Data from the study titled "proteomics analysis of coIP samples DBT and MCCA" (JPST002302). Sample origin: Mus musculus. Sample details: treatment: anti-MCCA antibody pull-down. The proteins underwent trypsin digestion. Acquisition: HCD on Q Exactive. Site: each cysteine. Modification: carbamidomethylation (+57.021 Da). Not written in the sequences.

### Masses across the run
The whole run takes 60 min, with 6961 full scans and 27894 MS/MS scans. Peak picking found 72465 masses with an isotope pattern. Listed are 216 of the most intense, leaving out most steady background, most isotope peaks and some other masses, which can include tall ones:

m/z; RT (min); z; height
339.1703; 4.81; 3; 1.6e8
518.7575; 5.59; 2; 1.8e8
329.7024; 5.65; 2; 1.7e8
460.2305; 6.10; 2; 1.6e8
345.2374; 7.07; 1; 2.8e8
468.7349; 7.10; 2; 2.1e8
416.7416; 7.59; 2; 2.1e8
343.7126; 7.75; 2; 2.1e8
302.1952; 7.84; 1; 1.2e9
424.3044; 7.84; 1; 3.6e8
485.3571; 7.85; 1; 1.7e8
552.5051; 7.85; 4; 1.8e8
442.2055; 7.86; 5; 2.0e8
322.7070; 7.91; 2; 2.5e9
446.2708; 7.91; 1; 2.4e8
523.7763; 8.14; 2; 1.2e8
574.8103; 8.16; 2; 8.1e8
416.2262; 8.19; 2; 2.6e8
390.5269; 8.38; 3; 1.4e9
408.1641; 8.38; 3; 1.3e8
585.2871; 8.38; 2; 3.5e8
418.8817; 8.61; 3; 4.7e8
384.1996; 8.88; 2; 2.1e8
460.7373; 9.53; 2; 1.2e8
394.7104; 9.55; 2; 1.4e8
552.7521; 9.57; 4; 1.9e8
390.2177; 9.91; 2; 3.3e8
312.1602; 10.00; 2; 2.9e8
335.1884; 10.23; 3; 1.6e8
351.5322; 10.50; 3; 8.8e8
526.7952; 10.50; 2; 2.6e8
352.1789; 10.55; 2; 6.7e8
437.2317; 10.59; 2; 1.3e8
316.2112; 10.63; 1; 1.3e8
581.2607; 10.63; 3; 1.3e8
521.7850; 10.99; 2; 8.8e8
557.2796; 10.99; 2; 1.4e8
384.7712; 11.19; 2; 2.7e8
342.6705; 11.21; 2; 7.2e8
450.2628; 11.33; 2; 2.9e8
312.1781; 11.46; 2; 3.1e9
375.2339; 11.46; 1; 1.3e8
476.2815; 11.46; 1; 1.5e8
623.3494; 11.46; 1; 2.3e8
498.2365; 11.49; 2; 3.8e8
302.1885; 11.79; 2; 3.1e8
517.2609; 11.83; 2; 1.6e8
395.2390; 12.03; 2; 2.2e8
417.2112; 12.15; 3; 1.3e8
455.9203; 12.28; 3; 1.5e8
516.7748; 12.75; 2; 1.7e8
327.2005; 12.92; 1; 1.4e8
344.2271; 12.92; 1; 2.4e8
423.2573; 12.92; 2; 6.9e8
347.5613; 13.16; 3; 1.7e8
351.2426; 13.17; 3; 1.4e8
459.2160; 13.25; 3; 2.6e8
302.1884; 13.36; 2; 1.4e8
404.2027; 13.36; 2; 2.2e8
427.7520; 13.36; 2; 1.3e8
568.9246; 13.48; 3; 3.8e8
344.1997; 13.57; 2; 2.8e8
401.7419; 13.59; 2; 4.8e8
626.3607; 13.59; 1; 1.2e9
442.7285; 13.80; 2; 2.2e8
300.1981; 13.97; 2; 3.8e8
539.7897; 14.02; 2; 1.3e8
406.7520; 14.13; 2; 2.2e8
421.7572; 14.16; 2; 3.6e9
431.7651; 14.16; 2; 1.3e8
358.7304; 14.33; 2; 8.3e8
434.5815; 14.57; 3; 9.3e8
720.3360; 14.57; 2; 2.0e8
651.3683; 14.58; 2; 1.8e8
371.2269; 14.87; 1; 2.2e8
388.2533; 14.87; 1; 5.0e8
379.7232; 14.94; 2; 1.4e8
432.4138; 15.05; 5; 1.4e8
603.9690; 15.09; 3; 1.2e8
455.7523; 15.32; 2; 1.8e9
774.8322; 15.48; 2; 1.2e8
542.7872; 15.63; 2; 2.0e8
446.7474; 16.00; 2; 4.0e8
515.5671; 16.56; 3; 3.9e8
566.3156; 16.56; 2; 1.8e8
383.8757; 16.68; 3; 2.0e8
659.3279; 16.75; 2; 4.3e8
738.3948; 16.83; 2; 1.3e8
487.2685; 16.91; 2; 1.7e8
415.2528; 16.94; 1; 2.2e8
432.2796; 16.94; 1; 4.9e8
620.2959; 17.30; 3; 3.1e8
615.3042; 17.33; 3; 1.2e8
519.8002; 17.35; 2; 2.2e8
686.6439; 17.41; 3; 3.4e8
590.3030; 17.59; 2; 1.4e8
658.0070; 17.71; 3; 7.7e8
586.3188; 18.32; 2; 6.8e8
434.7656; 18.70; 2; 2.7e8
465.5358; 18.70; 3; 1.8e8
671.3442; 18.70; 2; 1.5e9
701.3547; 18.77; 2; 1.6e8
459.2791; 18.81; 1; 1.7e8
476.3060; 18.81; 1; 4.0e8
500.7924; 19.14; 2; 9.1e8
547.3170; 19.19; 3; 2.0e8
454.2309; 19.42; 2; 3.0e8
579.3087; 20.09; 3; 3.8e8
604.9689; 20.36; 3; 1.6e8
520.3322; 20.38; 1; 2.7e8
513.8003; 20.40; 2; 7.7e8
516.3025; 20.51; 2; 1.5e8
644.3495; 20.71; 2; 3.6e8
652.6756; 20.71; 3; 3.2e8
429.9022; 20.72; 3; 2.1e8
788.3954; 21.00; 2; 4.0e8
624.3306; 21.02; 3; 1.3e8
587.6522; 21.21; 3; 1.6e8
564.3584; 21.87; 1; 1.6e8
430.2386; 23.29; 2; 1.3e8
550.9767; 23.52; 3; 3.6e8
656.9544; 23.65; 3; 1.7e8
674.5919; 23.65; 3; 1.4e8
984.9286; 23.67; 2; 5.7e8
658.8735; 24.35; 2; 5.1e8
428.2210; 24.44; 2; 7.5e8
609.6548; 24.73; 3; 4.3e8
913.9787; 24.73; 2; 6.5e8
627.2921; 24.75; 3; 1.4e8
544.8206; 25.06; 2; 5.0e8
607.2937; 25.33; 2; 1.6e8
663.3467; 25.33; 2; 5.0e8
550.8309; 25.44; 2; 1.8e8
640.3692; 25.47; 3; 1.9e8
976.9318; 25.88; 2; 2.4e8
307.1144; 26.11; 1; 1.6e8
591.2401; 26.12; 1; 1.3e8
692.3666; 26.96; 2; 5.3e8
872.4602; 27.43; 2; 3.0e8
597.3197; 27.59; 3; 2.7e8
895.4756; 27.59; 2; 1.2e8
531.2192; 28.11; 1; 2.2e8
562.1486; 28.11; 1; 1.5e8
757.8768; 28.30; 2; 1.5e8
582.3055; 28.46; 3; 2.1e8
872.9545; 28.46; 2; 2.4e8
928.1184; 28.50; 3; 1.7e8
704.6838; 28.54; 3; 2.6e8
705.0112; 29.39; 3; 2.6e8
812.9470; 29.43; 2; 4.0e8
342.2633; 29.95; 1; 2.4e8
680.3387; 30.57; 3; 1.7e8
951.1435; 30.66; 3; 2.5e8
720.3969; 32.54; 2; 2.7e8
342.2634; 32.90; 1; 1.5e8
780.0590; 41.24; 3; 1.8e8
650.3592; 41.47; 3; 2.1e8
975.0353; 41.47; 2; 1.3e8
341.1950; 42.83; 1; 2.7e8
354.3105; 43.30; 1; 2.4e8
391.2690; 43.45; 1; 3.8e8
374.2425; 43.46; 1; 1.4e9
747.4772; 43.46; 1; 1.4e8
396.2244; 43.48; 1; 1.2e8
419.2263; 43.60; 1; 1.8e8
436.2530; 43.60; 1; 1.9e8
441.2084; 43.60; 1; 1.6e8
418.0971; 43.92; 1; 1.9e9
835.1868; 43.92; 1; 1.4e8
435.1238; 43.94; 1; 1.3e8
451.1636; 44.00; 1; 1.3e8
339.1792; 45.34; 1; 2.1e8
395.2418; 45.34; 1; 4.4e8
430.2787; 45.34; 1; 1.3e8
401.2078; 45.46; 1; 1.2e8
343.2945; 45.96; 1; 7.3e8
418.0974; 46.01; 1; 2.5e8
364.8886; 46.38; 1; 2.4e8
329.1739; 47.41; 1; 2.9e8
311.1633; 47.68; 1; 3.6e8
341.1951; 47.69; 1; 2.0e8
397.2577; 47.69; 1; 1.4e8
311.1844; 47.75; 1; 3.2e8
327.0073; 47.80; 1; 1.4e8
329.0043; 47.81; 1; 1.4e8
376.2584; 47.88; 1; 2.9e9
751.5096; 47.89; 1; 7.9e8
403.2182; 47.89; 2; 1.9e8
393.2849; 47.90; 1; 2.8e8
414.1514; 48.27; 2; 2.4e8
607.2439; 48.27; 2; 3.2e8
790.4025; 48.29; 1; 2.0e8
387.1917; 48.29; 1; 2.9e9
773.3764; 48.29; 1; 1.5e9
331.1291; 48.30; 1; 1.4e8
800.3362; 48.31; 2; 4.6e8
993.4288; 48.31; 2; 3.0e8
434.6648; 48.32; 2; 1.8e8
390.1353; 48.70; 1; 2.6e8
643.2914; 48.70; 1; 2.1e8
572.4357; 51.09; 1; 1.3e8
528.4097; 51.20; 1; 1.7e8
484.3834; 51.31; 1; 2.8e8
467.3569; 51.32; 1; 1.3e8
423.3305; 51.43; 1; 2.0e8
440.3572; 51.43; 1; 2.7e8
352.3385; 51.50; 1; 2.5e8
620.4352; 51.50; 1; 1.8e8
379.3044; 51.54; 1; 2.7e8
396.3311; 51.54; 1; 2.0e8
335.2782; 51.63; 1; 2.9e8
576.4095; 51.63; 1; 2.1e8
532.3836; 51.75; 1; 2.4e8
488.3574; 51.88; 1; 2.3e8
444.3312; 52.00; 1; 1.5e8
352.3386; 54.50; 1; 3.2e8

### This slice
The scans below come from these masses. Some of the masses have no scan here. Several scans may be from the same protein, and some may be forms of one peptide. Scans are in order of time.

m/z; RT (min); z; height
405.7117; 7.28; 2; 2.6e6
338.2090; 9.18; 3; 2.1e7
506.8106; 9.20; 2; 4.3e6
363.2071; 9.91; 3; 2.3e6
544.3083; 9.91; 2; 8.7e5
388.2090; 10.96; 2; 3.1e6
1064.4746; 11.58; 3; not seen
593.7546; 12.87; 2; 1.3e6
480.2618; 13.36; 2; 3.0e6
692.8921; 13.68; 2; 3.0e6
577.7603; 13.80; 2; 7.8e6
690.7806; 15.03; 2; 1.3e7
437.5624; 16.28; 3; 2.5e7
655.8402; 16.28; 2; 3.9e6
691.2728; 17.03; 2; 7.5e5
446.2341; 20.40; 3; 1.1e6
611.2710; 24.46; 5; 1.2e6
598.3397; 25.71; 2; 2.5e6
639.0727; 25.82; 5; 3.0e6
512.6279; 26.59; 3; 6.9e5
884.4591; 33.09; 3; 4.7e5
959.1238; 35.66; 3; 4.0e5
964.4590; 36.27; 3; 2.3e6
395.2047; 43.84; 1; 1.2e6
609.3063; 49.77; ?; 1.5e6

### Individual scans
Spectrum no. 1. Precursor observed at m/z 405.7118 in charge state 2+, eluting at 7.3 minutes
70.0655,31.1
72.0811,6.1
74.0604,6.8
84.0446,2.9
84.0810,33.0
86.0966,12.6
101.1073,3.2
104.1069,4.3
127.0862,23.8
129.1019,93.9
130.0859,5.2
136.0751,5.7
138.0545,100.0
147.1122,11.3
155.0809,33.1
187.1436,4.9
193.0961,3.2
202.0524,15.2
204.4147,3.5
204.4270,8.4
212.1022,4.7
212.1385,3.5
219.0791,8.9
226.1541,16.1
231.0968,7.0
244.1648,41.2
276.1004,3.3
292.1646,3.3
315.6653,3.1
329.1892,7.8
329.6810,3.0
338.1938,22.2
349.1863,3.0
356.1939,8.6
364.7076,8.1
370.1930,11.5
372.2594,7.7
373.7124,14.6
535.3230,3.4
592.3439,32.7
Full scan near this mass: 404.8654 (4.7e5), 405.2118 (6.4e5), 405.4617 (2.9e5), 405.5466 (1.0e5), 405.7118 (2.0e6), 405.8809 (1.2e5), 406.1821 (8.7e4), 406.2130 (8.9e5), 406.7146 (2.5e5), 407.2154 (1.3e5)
Interpretation: AM(+15.99)GYKPK - 99%
Assignments: {"P immonium": 70.07, "K-NH3 immonium": 84.08, "K immonium": 101.11, "y1-H2O": 129.10, "y1-NH3": 130.09, "Y immonium": 136.08, "y1": 147.11, "b2-CH4SO": 155.08, "b3-CH4SO": 212.10, "b2": 219.08, "y2-H2O": 226.15, "y2": 244.16, "b3": 276.10, "y6-CH4SO++": 338.19, "int GYK": 349.19, "y6++": 370.19, "y3": 372.26, "precursor-CH4SO++": 373.71, "y4": 535.32, "y5": 592.34}

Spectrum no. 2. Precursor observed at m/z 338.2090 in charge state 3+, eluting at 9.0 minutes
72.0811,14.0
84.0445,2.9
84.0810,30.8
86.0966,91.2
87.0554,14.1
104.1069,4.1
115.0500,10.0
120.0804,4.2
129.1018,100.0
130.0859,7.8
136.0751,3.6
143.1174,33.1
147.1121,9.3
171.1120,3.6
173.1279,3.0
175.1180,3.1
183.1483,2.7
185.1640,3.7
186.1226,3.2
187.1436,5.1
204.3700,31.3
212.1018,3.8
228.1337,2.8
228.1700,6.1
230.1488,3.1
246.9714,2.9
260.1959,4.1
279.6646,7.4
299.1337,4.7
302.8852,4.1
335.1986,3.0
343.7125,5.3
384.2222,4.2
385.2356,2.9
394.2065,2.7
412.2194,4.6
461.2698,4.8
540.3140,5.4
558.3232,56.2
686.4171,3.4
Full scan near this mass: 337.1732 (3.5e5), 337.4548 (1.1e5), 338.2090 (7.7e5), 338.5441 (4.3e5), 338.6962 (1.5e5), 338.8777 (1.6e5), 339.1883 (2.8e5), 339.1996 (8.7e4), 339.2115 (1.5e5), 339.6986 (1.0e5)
Interpretation: GGLVKPGGSLK - 99%
Assignments: {"V immonium": 72.08, "K-NH3 immonium": 84.08, "L/I immonium": 86.10, "a2": 87.06, "b2": 115.05, "y1-H2O": 129.10, "y1-NH3": 130.09, "int GL-CO": 143.12, "y1": 147.11, "int GL": 171.11, "int PGG": 212.10, "b3": 228.13, "int VK": 228.17, "y2": 260.20, "y6++": 279.66, "int PGGS": 299.13, "y7-NH3++": 335.20, "y7++": 343.71, "int PGGSL": 412.22, "y5": 461.27, "y6-H2O": 540.31, "y6": 558.32, "y7": 686.42}

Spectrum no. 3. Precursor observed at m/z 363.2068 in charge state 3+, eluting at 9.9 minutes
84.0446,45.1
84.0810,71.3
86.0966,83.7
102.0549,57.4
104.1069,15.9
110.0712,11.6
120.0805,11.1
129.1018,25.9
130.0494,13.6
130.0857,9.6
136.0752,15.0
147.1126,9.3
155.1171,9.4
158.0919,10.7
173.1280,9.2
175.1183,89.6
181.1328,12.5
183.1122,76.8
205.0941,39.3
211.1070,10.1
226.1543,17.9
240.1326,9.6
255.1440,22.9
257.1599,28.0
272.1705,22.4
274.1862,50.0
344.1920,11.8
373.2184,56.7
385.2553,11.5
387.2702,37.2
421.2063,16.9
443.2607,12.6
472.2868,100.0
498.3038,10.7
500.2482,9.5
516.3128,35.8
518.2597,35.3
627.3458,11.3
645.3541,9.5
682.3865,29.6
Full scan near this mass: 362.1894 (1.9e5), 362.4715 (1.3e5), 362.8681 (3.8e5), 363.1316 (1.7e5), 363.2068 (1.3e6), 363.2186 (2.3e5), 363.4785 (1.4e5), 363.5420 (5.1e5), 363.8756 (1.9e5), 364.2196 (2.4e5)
Interpretation: KQSVEEIVR - 99%
Assignments: {"E-H2O immonium": 84.04, "K-NH3 immonium": 84.08, "L/I immonium": 86.10, "E immonium": 102.05, "b2-H2O++": 120.08, "y1-NH3": 158.09, "y1": 175.12, "b2-NH3": 240.13, "b2": 257.16, "y2": 274.19, "b3": 344.19, "y3": 387.27, "b4": 443.26, "y4-H2O": 498.30, "y4": 516.31, "y5-H2O": 627.35, "y5": 645.35}

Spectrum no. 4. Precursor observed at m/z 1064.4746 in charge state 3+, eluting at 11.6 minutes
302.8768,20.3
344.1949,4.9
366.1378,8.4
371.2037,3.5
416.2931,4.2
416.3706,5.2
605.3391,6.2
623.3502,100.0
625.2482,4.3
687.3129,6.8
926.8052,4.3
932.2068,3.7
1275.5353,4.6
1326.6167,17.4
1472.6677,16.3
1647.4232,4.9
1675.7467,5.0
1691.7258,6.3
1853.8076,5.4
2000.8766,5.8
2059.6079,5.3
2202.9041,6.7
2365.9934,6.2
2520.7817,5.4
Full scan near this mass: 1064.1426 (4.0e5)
Interpretation: unassigned

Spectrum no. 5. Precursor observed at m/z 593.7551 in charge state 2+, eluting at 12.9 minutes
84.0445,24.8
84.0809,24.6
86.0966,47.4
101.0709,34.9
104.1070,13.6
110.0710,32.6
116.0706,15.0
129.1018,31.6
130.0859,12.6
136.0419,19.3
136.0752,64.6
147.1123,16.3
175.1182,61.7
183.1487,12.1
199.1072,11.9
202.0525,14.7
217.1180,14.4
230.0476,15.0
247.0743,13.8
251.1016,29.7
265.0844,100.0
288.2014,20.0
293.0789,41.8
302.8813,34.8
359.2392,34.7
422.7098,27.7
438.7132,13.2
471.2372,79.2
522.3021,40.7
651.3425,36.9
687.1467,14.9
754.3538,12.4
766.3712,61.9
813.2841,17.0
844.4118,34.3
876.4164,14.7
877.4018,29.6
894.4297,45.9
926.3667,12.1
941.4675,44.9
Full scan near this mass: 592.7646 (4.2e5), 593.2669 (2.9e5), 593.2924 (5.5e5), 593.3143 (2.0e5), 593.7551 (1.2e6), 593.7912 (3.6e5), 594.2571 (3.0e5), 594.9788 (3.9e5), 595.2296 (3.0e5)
Interpretation: M(+31.99)EQDEYALR - 85%; else another sequence or form - 15%
Assignments: {"E-H2O immonium": 84.04, "L/I immonium": 86.10, "Q immonium": 101.07, "a1": 136.04, "Y immonium": 136.08, "y1": 175.12, "a2": 265.08, "y2": 288.20, "b2": 293.08, "y3": 359.24, "y7-H2O++": 438.71, "y4": 522.30, "y5": 651.34, "y6": 766.37, "y7-H2O": 876.42, "y7-NH3": 877.40, "y7": 894.43}

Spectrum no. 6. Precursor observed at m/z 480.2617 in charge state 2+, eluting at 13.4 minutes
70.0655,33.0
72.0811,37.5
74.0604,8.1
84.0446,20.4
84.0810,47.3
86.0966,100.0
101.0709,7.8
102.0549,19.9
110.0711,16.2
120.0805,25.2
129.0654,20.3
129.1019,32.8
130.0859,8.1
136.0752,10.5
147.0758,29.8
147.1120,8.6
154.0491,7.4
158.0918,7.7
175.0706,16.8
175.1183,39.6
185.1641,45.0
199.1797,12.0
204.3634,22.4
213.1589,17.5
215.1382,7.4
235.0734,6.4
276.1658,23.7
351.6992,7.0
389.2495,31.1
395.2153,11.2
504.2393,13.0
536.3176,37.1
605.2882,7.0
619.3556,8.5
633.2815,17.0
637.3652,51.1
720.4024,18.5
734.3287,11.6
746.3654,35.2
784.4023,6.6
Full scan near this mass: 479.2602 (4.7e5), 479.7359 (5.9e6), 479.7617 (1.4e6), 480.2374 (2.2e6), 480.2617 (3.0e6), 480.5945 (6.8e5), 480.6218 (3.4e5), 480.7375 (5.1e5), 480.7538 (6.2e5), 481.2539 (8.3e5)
Interpretation: QSVEEIVR - 50%; else LVIEEAER at M+1 - 10%; else another sequence or form - 40%
The fragments do not clearly separate these candidates.
Assignments (top candidate): {"V immonium": 72.08, "E-H2O immonium": 84.04, "L/I immonium": 86.10, "a1": 101.07, "E immonium": 102.05, "y1-NH3": 158.09, "y1": 175.12}
Likely interfering peptide: SSM(+15.99)TFLTR, charge 2, m/z 479.74; its peaks: b2 175.07, y2 276.17, y3 389.25, y4 536.32, y5 637.37, y6 784.40

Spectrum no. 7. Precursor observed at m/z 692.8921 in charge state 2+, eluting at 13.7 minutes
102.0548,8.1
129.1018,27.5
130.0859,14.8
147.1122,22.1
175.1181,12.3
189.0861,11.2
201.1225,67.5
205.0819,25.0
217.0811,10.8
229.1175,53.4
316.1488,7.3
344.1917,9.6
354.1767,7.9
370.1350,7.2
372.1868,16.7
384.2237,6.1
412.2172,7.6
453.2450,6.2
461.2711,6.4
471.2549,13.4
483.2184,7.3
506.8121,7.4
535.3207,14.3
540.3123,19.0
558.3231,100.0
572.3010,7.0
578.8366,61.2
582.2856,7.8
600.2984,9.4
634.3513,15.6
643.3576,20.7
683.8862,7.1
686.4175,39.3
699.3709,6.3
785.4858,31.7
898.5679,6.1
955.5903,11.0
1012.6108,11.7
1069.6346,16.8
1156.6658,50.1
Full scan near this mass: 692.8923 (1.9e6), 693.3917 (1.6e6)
Compared with scan 2, the neutral mass is about 372.16 Da heavier. The peaks in common include scan 2's y1, y5, y6 and y7. Shifted by that mass: that scan's b3 to 600.30 (b7 here).
Interpretation: VESGGGLVKPGGSLK - 99%
Assignments: {"E immonium": 102.05, "y1-H2O": 129.10, "y1-NH3": 130.09, "y1": 147.11, "int ES-CO": 189.09, "a2": 201.12, "int ES": 217.08, "b2": 229.12, "b3": 316.15, "int PGGSL": 412.22, "y5": 461.27, "y11++": 506.81, "y12++": 535.32, "y6-H2O": 540.31, "y6": 558.32, "a7": 572.30, "y13++": 578.84, "b7-H2O": 582.29, "b7": 600.30, "y14-H2O++": 634.35, "y14++": 643.36, "precursor-H2O++": 683.89, "y7": 686.42, "b8": 699.37, "y8": 785.49, "y9": 898.57, "y10": 955.59, "y11": 1012.61, "y12": 1069.63, "y13": 1156.67}

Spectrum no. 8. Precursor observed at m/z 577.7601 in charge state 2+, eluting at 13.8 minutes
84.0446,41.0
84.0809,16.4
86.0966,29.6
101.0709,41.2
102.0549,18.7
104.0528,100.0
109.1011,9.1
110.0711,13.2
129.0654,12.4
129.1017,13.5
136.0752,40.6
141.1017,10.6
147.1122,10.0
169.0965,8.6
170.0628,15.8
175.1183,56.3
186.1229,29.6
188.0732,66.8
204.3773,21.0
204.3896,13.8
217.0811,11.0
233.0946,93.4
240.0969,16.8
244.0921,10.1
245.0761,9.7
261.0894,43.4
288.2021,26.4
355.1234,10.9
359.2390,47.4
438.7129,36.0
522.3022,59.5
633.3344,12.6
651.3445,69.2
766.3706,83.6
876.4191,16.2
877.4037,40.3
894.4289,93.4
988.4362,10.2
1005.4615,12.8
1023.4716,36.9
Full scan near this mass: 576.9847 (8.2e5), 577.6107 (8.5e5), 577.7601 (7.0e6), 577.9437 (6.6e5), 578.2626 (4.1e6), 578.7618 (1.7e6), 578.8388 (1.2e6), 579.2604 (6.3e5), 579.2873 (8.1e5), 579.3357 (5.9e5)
Compared with scan 5, this peptide measures about 31.99 Da lighter. The peaks in common include scan 5's y1, y2, y3, y4, y5, y6 and y7. Shifted by that mass: scan 5's b2 to 261.09.
Interpretation: MEQDEYALR - 99%
Assignments: {"E-H2O immonium": 84.04, "L/I immonium": 86.10, "Q immonium": 101.07, "E immonium": 102.05, "M immonium": 104.05, "Y immonium": 136.08, "y1": 175.12, "int DE-CO": 217.08, "a2": 233.09, "int QD": 244.09, "int DE": 245.08, "b2": 261.09, "y2": 288.20, "y3": 359.24, "y7-H2O++": 438.71, "y4": 522.30, "y5-H2O": 633.33, "y5": 651.34, "y6": 766.37, "y7-H2O": 876.42, "y7-NH3": 877.40, "y7": 894.43, "y8-H2O": 1005.46, "y8": 1023.47}

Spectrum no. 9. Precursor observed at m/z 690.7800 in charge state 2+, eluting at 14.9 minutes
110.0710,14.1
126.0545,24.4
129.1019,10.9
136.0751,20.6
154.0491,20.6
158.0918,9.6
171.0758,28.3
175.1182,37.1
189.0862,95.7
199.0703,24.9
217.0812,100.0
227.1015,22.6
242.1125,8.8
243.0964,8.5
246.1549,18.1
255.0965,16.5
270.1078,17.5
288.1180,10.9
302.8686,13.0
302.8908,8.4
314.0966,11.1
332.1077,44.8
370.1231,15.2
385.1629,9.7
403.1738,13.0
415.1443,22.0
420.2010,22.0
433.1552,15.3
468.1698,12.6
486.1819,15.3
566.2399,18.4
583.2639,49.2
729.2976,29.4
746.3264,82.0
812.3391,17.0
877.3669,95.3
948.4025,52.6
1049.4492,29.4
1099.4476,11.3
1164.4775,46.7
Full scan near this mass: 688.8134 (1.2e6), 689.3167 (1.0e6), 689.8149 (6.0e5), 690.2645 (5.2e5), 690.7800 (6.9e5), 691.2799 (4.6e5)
Interpretation: SEDTAMYFCTR - 99%
Assignments: {"Y immonium": 136.08, "y1-NH3": 158.09, "y1": 175.12, "a2": 189.09, "b2-H2O": 199.07, "b2": 217.08, "int DTA-H2O": 270.11, "int DTA": 288.12, "b3-H2O": 314.10, "b3": 332.11, "b4-H2O": 415.14, "b4": 433.16, "b5-H2O": 486.18, "y4-NH3": 566.24, "y4": 583.26, "y5-NH3": 729.30, "y5": 746.33, "y6": 877.37, "y7": 948.40, "y8": 1049.45, "y9": 1164.48}

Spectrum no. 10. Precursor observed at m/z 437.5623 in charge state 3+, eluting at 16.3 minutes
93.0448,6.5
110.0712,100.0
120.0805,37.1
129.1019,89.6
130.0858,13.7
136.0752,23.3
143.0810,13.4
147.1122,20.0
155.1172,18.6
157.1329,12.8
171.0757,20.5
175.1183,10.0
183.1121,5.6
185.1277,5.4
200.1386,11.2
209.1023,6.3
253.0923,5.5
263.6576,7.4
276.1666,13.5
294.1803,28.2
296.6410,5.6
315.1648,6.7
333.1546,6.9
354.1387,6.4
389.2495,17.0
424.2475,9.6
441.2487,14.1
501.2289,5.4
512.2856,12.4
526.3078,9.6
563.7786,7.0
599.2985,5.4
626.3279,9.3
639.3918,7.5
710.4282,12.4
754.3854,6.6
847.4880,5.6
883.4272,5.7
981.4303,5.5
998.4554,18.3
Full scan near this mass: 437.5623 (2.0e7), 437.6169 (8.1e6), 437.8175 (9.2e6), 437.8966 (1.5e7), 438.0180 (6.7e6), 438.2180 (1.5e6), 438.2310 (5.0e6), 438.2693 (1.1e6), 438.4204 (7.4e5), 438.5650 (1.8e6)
Interpretation: IAKDEGANAFFK - 99%
Assignments: {"F immonium": 120.08, "y1-H2O": 129.10, "y1-NH3": 130.09, "y1": 147.11, "a2": 157.13, "b2": 185.13, "y2": 294.18, "int AKD": 315.16, "int NAF": 333.15, "y3": 441.25, "y4": 512.29, "y10++": 563.78, "y11++": 599.30, "y5": 626.33, "y7": 754.39, "y8": 883.43, "y9-NH3": 981.43, "y9": 998.46}

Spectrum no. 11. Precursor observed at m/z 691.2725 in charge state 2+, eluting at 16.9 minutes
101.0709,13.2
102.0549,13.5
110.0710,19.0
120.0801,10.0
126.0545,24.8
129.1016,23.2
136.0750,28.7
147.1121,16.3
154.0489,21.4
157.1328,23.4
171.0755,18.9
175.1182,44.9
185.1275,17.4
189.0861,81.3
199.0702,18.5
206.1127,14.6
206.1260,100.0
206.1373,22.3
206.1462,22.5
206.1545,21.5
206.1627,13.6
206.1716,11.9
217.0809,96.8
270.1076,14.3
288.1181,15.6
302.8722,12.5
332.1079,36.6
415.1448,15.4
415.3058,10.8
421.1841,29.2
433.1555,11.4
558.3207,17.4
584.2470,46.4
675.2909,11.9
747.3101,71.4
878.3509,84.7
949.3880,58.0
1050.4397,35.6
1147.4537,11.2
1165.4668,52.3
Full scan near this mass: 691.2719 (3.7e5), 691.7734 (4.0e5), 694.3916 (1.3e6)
Interpretation: unidentified

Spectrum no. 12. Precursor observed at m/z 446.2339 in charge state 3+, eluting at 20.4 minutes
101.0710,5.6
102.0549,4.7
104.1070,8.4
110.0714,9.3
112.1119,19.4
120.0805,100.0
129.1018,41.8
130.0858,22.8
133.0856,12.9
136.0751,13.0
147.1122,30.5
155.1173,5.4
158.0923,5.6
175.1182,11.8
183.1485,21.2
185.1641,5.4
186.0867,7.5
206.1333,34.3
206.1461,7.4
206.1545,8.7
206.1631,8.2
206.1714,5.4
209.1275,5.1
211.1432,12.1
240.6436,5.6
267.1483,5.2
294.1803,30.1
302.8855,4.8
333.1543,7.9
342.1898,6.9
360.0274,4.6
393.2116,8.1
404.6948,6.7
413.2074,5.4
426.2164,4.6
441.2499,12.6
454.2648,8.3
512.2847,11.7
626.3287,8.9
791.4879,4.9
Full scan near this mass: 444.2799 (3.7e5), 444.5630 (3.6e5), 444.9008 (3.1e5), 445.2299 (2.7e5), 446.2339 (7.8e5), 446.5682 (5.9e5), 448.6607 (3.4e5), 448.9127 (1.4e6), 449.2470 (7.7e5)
Compared with scan 10, this peptide measures about 26.01 Da heavier. Shared peaks include scan 10's y1, y2, y3, y4 and y5. Shifted by that mass: scan 10's b2 to 211.14.
Interpretation: (+26.02)-IAKDEGANAFFK - 85%; else another sequence or form - 15%
Assignments: {"E immonium": 102.05, "a1": 112.11, "F immonium": 120.08, "y1-H2O": 129.10, "y1-NH3": 130.09, "y1": 147.11, "int AN-CO": 158.09, "a2": 183.15, "int AN": 186.09, "b2": 211.14, "y2": 294.18, "int NAF": 333.15, "b8-NH3++": 404.69, "b8++": 413.21, "y3": 441.25, "b4": 454.26, "y4": 512.28, "y5": 626.33}

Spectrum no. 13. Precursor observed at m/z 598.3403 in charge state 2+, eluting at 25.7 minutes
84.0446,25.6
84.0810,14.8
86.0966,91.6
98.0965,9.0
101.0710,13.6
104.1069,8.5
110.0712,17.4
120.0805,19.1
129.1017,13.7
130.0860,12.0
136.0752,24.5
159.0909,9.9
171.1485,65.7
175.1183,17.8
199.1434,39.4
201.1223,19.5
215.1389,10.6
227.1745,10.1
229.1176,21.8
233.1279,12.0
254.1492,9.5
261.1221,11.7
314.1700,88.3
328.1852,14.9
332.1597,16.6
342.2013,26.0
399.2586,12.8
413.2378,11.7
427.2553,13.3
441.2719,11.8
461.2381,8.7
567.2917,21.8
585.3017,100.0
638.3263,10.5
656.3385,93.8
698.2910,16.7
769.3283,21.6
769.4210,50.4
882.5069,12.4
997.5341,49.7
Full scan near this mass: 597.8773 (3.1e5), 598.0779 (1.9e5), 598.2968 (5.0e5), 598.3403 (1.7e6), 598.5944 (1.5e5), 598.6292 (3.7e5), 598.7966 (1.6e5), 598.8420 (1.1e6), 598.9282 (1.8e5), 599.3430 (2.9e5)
Interpretation: LIAEIAFQYK - 90%
Assignments: {"E-H2O immonium": 84.04, "K-NH3 immonium": 84.08, "L/I immonium": 86.10, "Q immonium": 101.07, "F immonium": 120.08, "y1-H2O": 129.10, "y1-NH3": 130.09, "Y immonium": 136.08, "b2": 227.17, "int IAE": 314.17, "a4": 399.26, "b4": 427.26, "int EIAF": 461.24, "y4-H2O": 567.29, "y4": 585.30, "y5": 656.34, "y6": 769.42}

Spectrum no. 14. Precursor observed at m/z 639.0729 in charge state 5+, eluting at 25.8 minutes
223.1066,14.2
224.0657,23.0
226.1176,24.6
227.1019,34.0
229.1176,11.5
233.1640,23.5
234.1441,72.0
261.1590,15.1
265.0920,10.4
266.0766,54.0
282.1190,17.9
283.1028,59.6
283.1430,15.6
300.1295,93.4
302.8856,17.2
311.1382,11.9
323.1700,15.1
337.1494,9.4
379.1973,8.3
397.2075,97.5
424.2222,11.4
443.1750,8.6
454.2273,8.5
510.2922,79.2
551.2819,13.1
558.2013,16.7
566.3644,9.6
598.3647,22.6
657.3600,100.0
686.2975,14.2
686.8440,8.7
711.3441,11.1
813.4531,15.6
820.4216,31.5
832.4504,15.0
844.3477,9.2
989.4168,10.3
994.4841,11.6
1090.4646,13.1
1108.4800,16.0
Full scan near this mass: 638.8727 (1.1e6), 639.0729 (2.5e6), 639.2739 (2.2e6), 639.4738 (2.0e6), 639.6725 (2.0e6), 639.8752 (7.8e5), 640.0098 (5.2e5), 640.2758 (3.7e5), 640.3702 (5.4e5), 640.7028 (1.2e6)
Interpretation: none found

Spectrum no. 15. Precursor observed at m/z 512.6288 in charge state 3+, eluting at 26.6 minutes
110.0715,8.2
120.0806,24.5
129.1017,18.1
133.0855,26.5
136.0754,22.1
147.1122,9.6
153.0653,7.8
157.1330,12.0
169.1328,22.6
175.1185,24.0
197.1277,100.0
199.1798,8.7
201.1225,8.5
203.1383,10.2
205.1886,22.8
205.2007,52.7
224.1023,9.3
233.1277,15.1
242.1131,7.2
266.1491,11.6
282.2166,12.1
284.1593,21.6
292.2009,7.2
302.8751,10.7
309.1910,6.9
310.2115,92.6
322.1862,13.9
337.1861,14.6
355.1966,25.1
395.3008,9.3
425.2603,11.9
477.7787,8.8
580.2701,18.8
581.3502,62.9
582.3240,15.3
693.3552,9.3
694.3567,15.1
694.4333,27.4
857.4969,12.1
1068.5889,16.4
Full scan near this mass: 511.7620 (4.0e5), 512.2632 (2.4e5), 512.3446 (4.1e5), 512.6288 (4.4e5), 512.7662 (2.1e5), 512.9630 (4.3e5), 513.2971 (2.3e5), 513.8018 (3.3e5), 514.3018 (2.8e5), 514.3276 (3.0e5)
Interpretation: (+26.02)-LGSALGGPYLGVHLR - 90%
Assignments: {"H immonium": 110.07, "Y immonium": 136.08, "a2": 169.13, "y1": 175.12, "b2": 197.13, "b3-H2O": 266.15, "b3": 284.16, "b4-H2O": 337.19, "b4": 355.20, "y3": 425.26, "y8++": 477.78, "y5": 581.35, "b7": 582.32, "y6": 694.43, "y7": 857.50, "y10": 1068.59}

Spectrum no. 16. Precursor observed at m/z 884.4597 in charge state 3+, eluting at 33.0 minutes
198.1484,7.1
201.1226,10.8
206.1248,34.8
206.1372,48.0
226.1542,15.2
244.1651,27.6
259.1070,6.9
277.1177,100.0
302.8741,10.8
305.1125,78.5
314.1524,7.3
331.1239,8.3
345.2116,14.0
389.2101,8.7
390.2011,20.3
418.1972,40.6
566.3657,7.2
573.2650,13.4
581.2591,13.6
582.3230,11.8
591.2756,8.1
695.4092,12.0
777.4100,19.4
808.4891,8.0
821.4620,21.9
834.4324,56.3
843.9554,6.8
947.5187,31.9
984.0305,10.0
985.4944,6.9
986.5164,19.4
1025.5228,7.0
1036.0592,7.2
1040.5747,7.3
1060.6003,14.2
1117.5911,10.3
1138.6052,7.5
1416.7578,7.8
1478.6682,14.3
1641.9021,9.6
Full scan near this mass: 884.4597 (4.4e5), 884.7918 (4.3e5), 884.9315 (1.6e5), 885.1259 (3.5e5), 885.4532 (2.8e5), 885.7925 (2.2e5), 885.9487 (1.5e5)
Interpretation: (+42.01)-DFIYVSQDPKDQLLLGPTYATPK - 85%; else another sequence or form - 15%
Assignments: {"y2-H2O": 226.15, "y2": 244.17, "a2": 277.12, "b2": 305.11, "int SQD": 331.12, "y3": 345.21, "y7++": 389.21, "a3": 390.20, "b3": 418.20, "b4": 581.26, "int PKDQL": 582.32, "int PKDQLL": 695.41, "y7": 777.41, "y15++": 821.46, "y8": 834.43, "y9": 947.52, "b17++": 986.52, "y19++": 1036.06, "y10": 1060.60, "y20++": 1117.59, "y13": 1416.76, "b12": 1478.67, "y15": 1641.90}

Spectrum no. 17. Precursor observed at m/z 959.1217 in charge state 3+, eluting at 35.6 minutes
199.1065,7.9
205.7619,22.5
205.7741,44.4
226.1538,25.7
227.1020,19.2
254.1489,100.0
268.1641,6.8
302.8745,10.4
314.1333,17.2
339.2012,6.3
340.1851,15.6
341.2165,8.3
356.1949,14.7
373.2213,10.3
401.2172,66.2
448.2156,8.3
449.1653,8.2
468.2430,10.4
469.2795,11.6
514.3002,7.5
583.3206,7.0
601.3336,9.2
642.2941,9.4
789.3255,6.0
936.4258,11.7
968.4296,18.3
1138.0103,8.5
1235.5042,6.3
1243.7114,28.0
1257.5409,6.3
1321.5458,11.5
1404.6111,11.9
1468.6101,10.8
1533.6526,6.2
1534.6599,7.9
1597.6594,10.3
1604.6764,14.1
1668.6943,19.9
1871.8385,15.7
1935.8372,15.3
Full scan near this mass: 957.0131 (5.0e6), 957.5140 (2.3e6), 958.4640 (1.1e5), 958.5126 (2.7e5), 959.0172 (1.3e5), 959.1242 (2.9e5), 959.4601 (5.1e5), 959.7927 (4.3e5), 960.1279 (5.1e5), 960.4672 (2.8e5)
Interpretation: (+26.02)-LNFLSPELPAVAEFSTNETM(+15.99)GHSADR - 40%; else another sequence or form - 60%
Assignments: {"int PE-CO": 199.11, "a2": 226.15, "int PE": 227.10, "b2": 254.15, "int PAV": 268.16, "int SPE": 314.13, "int PAVA": 339.20, "int PEL": 340.19, "a3": 373.22, "b3": 401.22, "y4": 448.22, "int PAVAE": 468.24, "b4": 514.30, "b5-H2O": 583.32, "b5": 601.33, "y6": 642.29, "y7": 789.33, "y18-CH4SO++": 936.43, "y18++": 968.43, "y21++": 1138.01, "y12-CH4SO": 1257.54, "y12": 1321.55, "y13-CH4SO": 1404.61, "y13": 1468.61, "y14-CH4SO": 1533.65, "y14-CH4SO isotope": 1534.66, "y14": 1597.66, "y15": 1668.69, "y18-CH4SO": 1871.84, "y18": 1935.84}

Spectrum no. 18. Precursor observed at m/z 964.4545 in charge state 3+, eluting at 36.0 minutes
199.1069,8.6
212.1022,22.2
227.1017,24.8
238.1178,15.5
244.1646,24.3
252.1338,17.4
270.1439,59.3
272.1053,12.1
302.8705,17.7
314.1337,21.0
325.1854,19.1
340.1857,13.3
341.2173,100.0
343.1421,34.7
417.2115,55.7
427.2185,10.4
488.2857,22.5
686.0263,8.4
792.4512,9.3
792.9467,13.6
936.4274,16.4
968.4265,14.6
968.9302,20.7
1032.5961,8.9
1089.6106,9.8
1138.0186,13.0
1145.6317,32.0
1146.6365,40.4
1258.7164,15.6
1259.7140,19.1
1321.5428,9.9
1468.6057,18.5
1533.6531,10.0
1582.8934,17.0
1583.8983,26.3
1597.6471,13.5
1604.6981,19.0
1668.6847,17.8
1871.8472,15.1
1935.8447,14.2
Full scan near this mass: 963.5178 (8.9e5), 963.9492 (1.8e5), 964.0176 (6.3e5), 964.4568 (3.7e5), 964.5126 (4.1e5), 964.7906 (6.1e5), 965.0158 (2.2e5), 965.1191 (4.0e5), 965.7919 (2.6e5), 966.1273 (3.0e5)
Interpretation: (+42.01)-LNFLSPELPAVAEFSTNETM(+15.99)GHSADR - 35%; else another sequence or form - 65%
Assignments: {"b2-H2O": 252.13, "b2": 270.14, "int SPE": 314.13, "int PEL": 340.19, "b3": 417.21, "int LSPE": 427.22, "y18-CH4SO++": 936.43, "y18++": 968.43, "y18++ isotope": 968.93, "y21++": 1138.02, "y12": 1321.54, "y13": 1468.61, "y14-CH4SO": 1533.65, "y14": 1597.65, "y15-CH4SO": 1604.70, "y15": 1668.68, "y18-CH4SO": 1871.85, "y18": 1935.84}

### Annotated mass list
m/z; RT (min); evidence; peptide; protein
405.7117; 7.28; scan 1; AM(+15.99)GYKPK; Hadhb
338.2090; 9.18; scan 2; GGLVKPGGSLK; Igh-VJ558
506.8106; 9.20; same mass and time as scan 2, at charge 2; GGLVKPGGSLK; Igh-VJ558
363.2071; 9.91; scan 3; KQSVEEIVR; Pgm5
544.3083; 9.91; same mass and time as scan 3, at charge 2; KQSVEEIVR; Pgm5
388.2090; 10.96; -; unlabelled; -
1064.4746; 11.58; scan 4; unlabelled; -
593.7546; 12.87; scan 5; M(+31.99)EQDEYALR; Hadhb
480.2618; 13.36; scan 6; QSVEEIVR (uncertain); Pgm5, if the peptide is right
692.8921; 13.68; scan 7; VESGGGLVKPGGSLK; Igh-VJ558
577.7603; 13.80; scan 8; MEQDEYALR; Hadhb
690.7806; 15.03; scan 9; SEDTAMYFCTR; a variant or close relative of Igh-VJ558
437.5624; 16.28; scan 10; IAKDEGANAFFK; Slc25a4
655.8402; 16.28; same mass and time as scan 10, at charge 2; IAKDEGANAFFK; Slc25a4
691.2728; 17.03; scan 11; unlabelled; -
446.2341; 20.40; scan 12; (+26.02)-IAKDEGANAFFK; Slc25a4
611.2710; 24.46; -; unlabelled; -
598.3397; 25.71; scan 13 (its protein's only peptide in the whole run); LIAEIAFQYK; Th (rests on one peptide)
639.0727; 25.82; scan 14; unlabelled; -
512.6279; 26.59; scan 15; (+26.02)-LGSALGGPYLGVHLR; Pofut2
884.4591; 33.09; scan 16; (+42.01)-DFIYVSQDPKDQLLLGPTYATPK; Hadhb
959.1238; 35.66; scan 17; (+26.02)-LNFLSPELPAVAEFSTNETM(+15.99)GHSADR (only a guess); Hadhb, if the peptide is right
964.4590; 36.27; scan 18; (+42.01)-LNFLSPELPAVAEFSTNETM(+15.99)GHSADR (only a guess); Hadhb, if the peptide is right
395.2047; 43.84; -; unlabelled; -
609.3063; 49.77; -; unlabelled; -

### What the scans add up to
- Scans 1, 5, 8 and 16: 3 peptides of Trifunctional enzyme subunit beta, mitochondrial (Hadhb, Q99JY0). These scans cover residues 240-248, 329-335 and 340-362 of its 475 residues. Scans 17 and 18 may belong here too.
- Scans 2, 7 and 9: 3 peptides of Igh protein (Igh-VJ558, Q99KA4) or of its close relatives.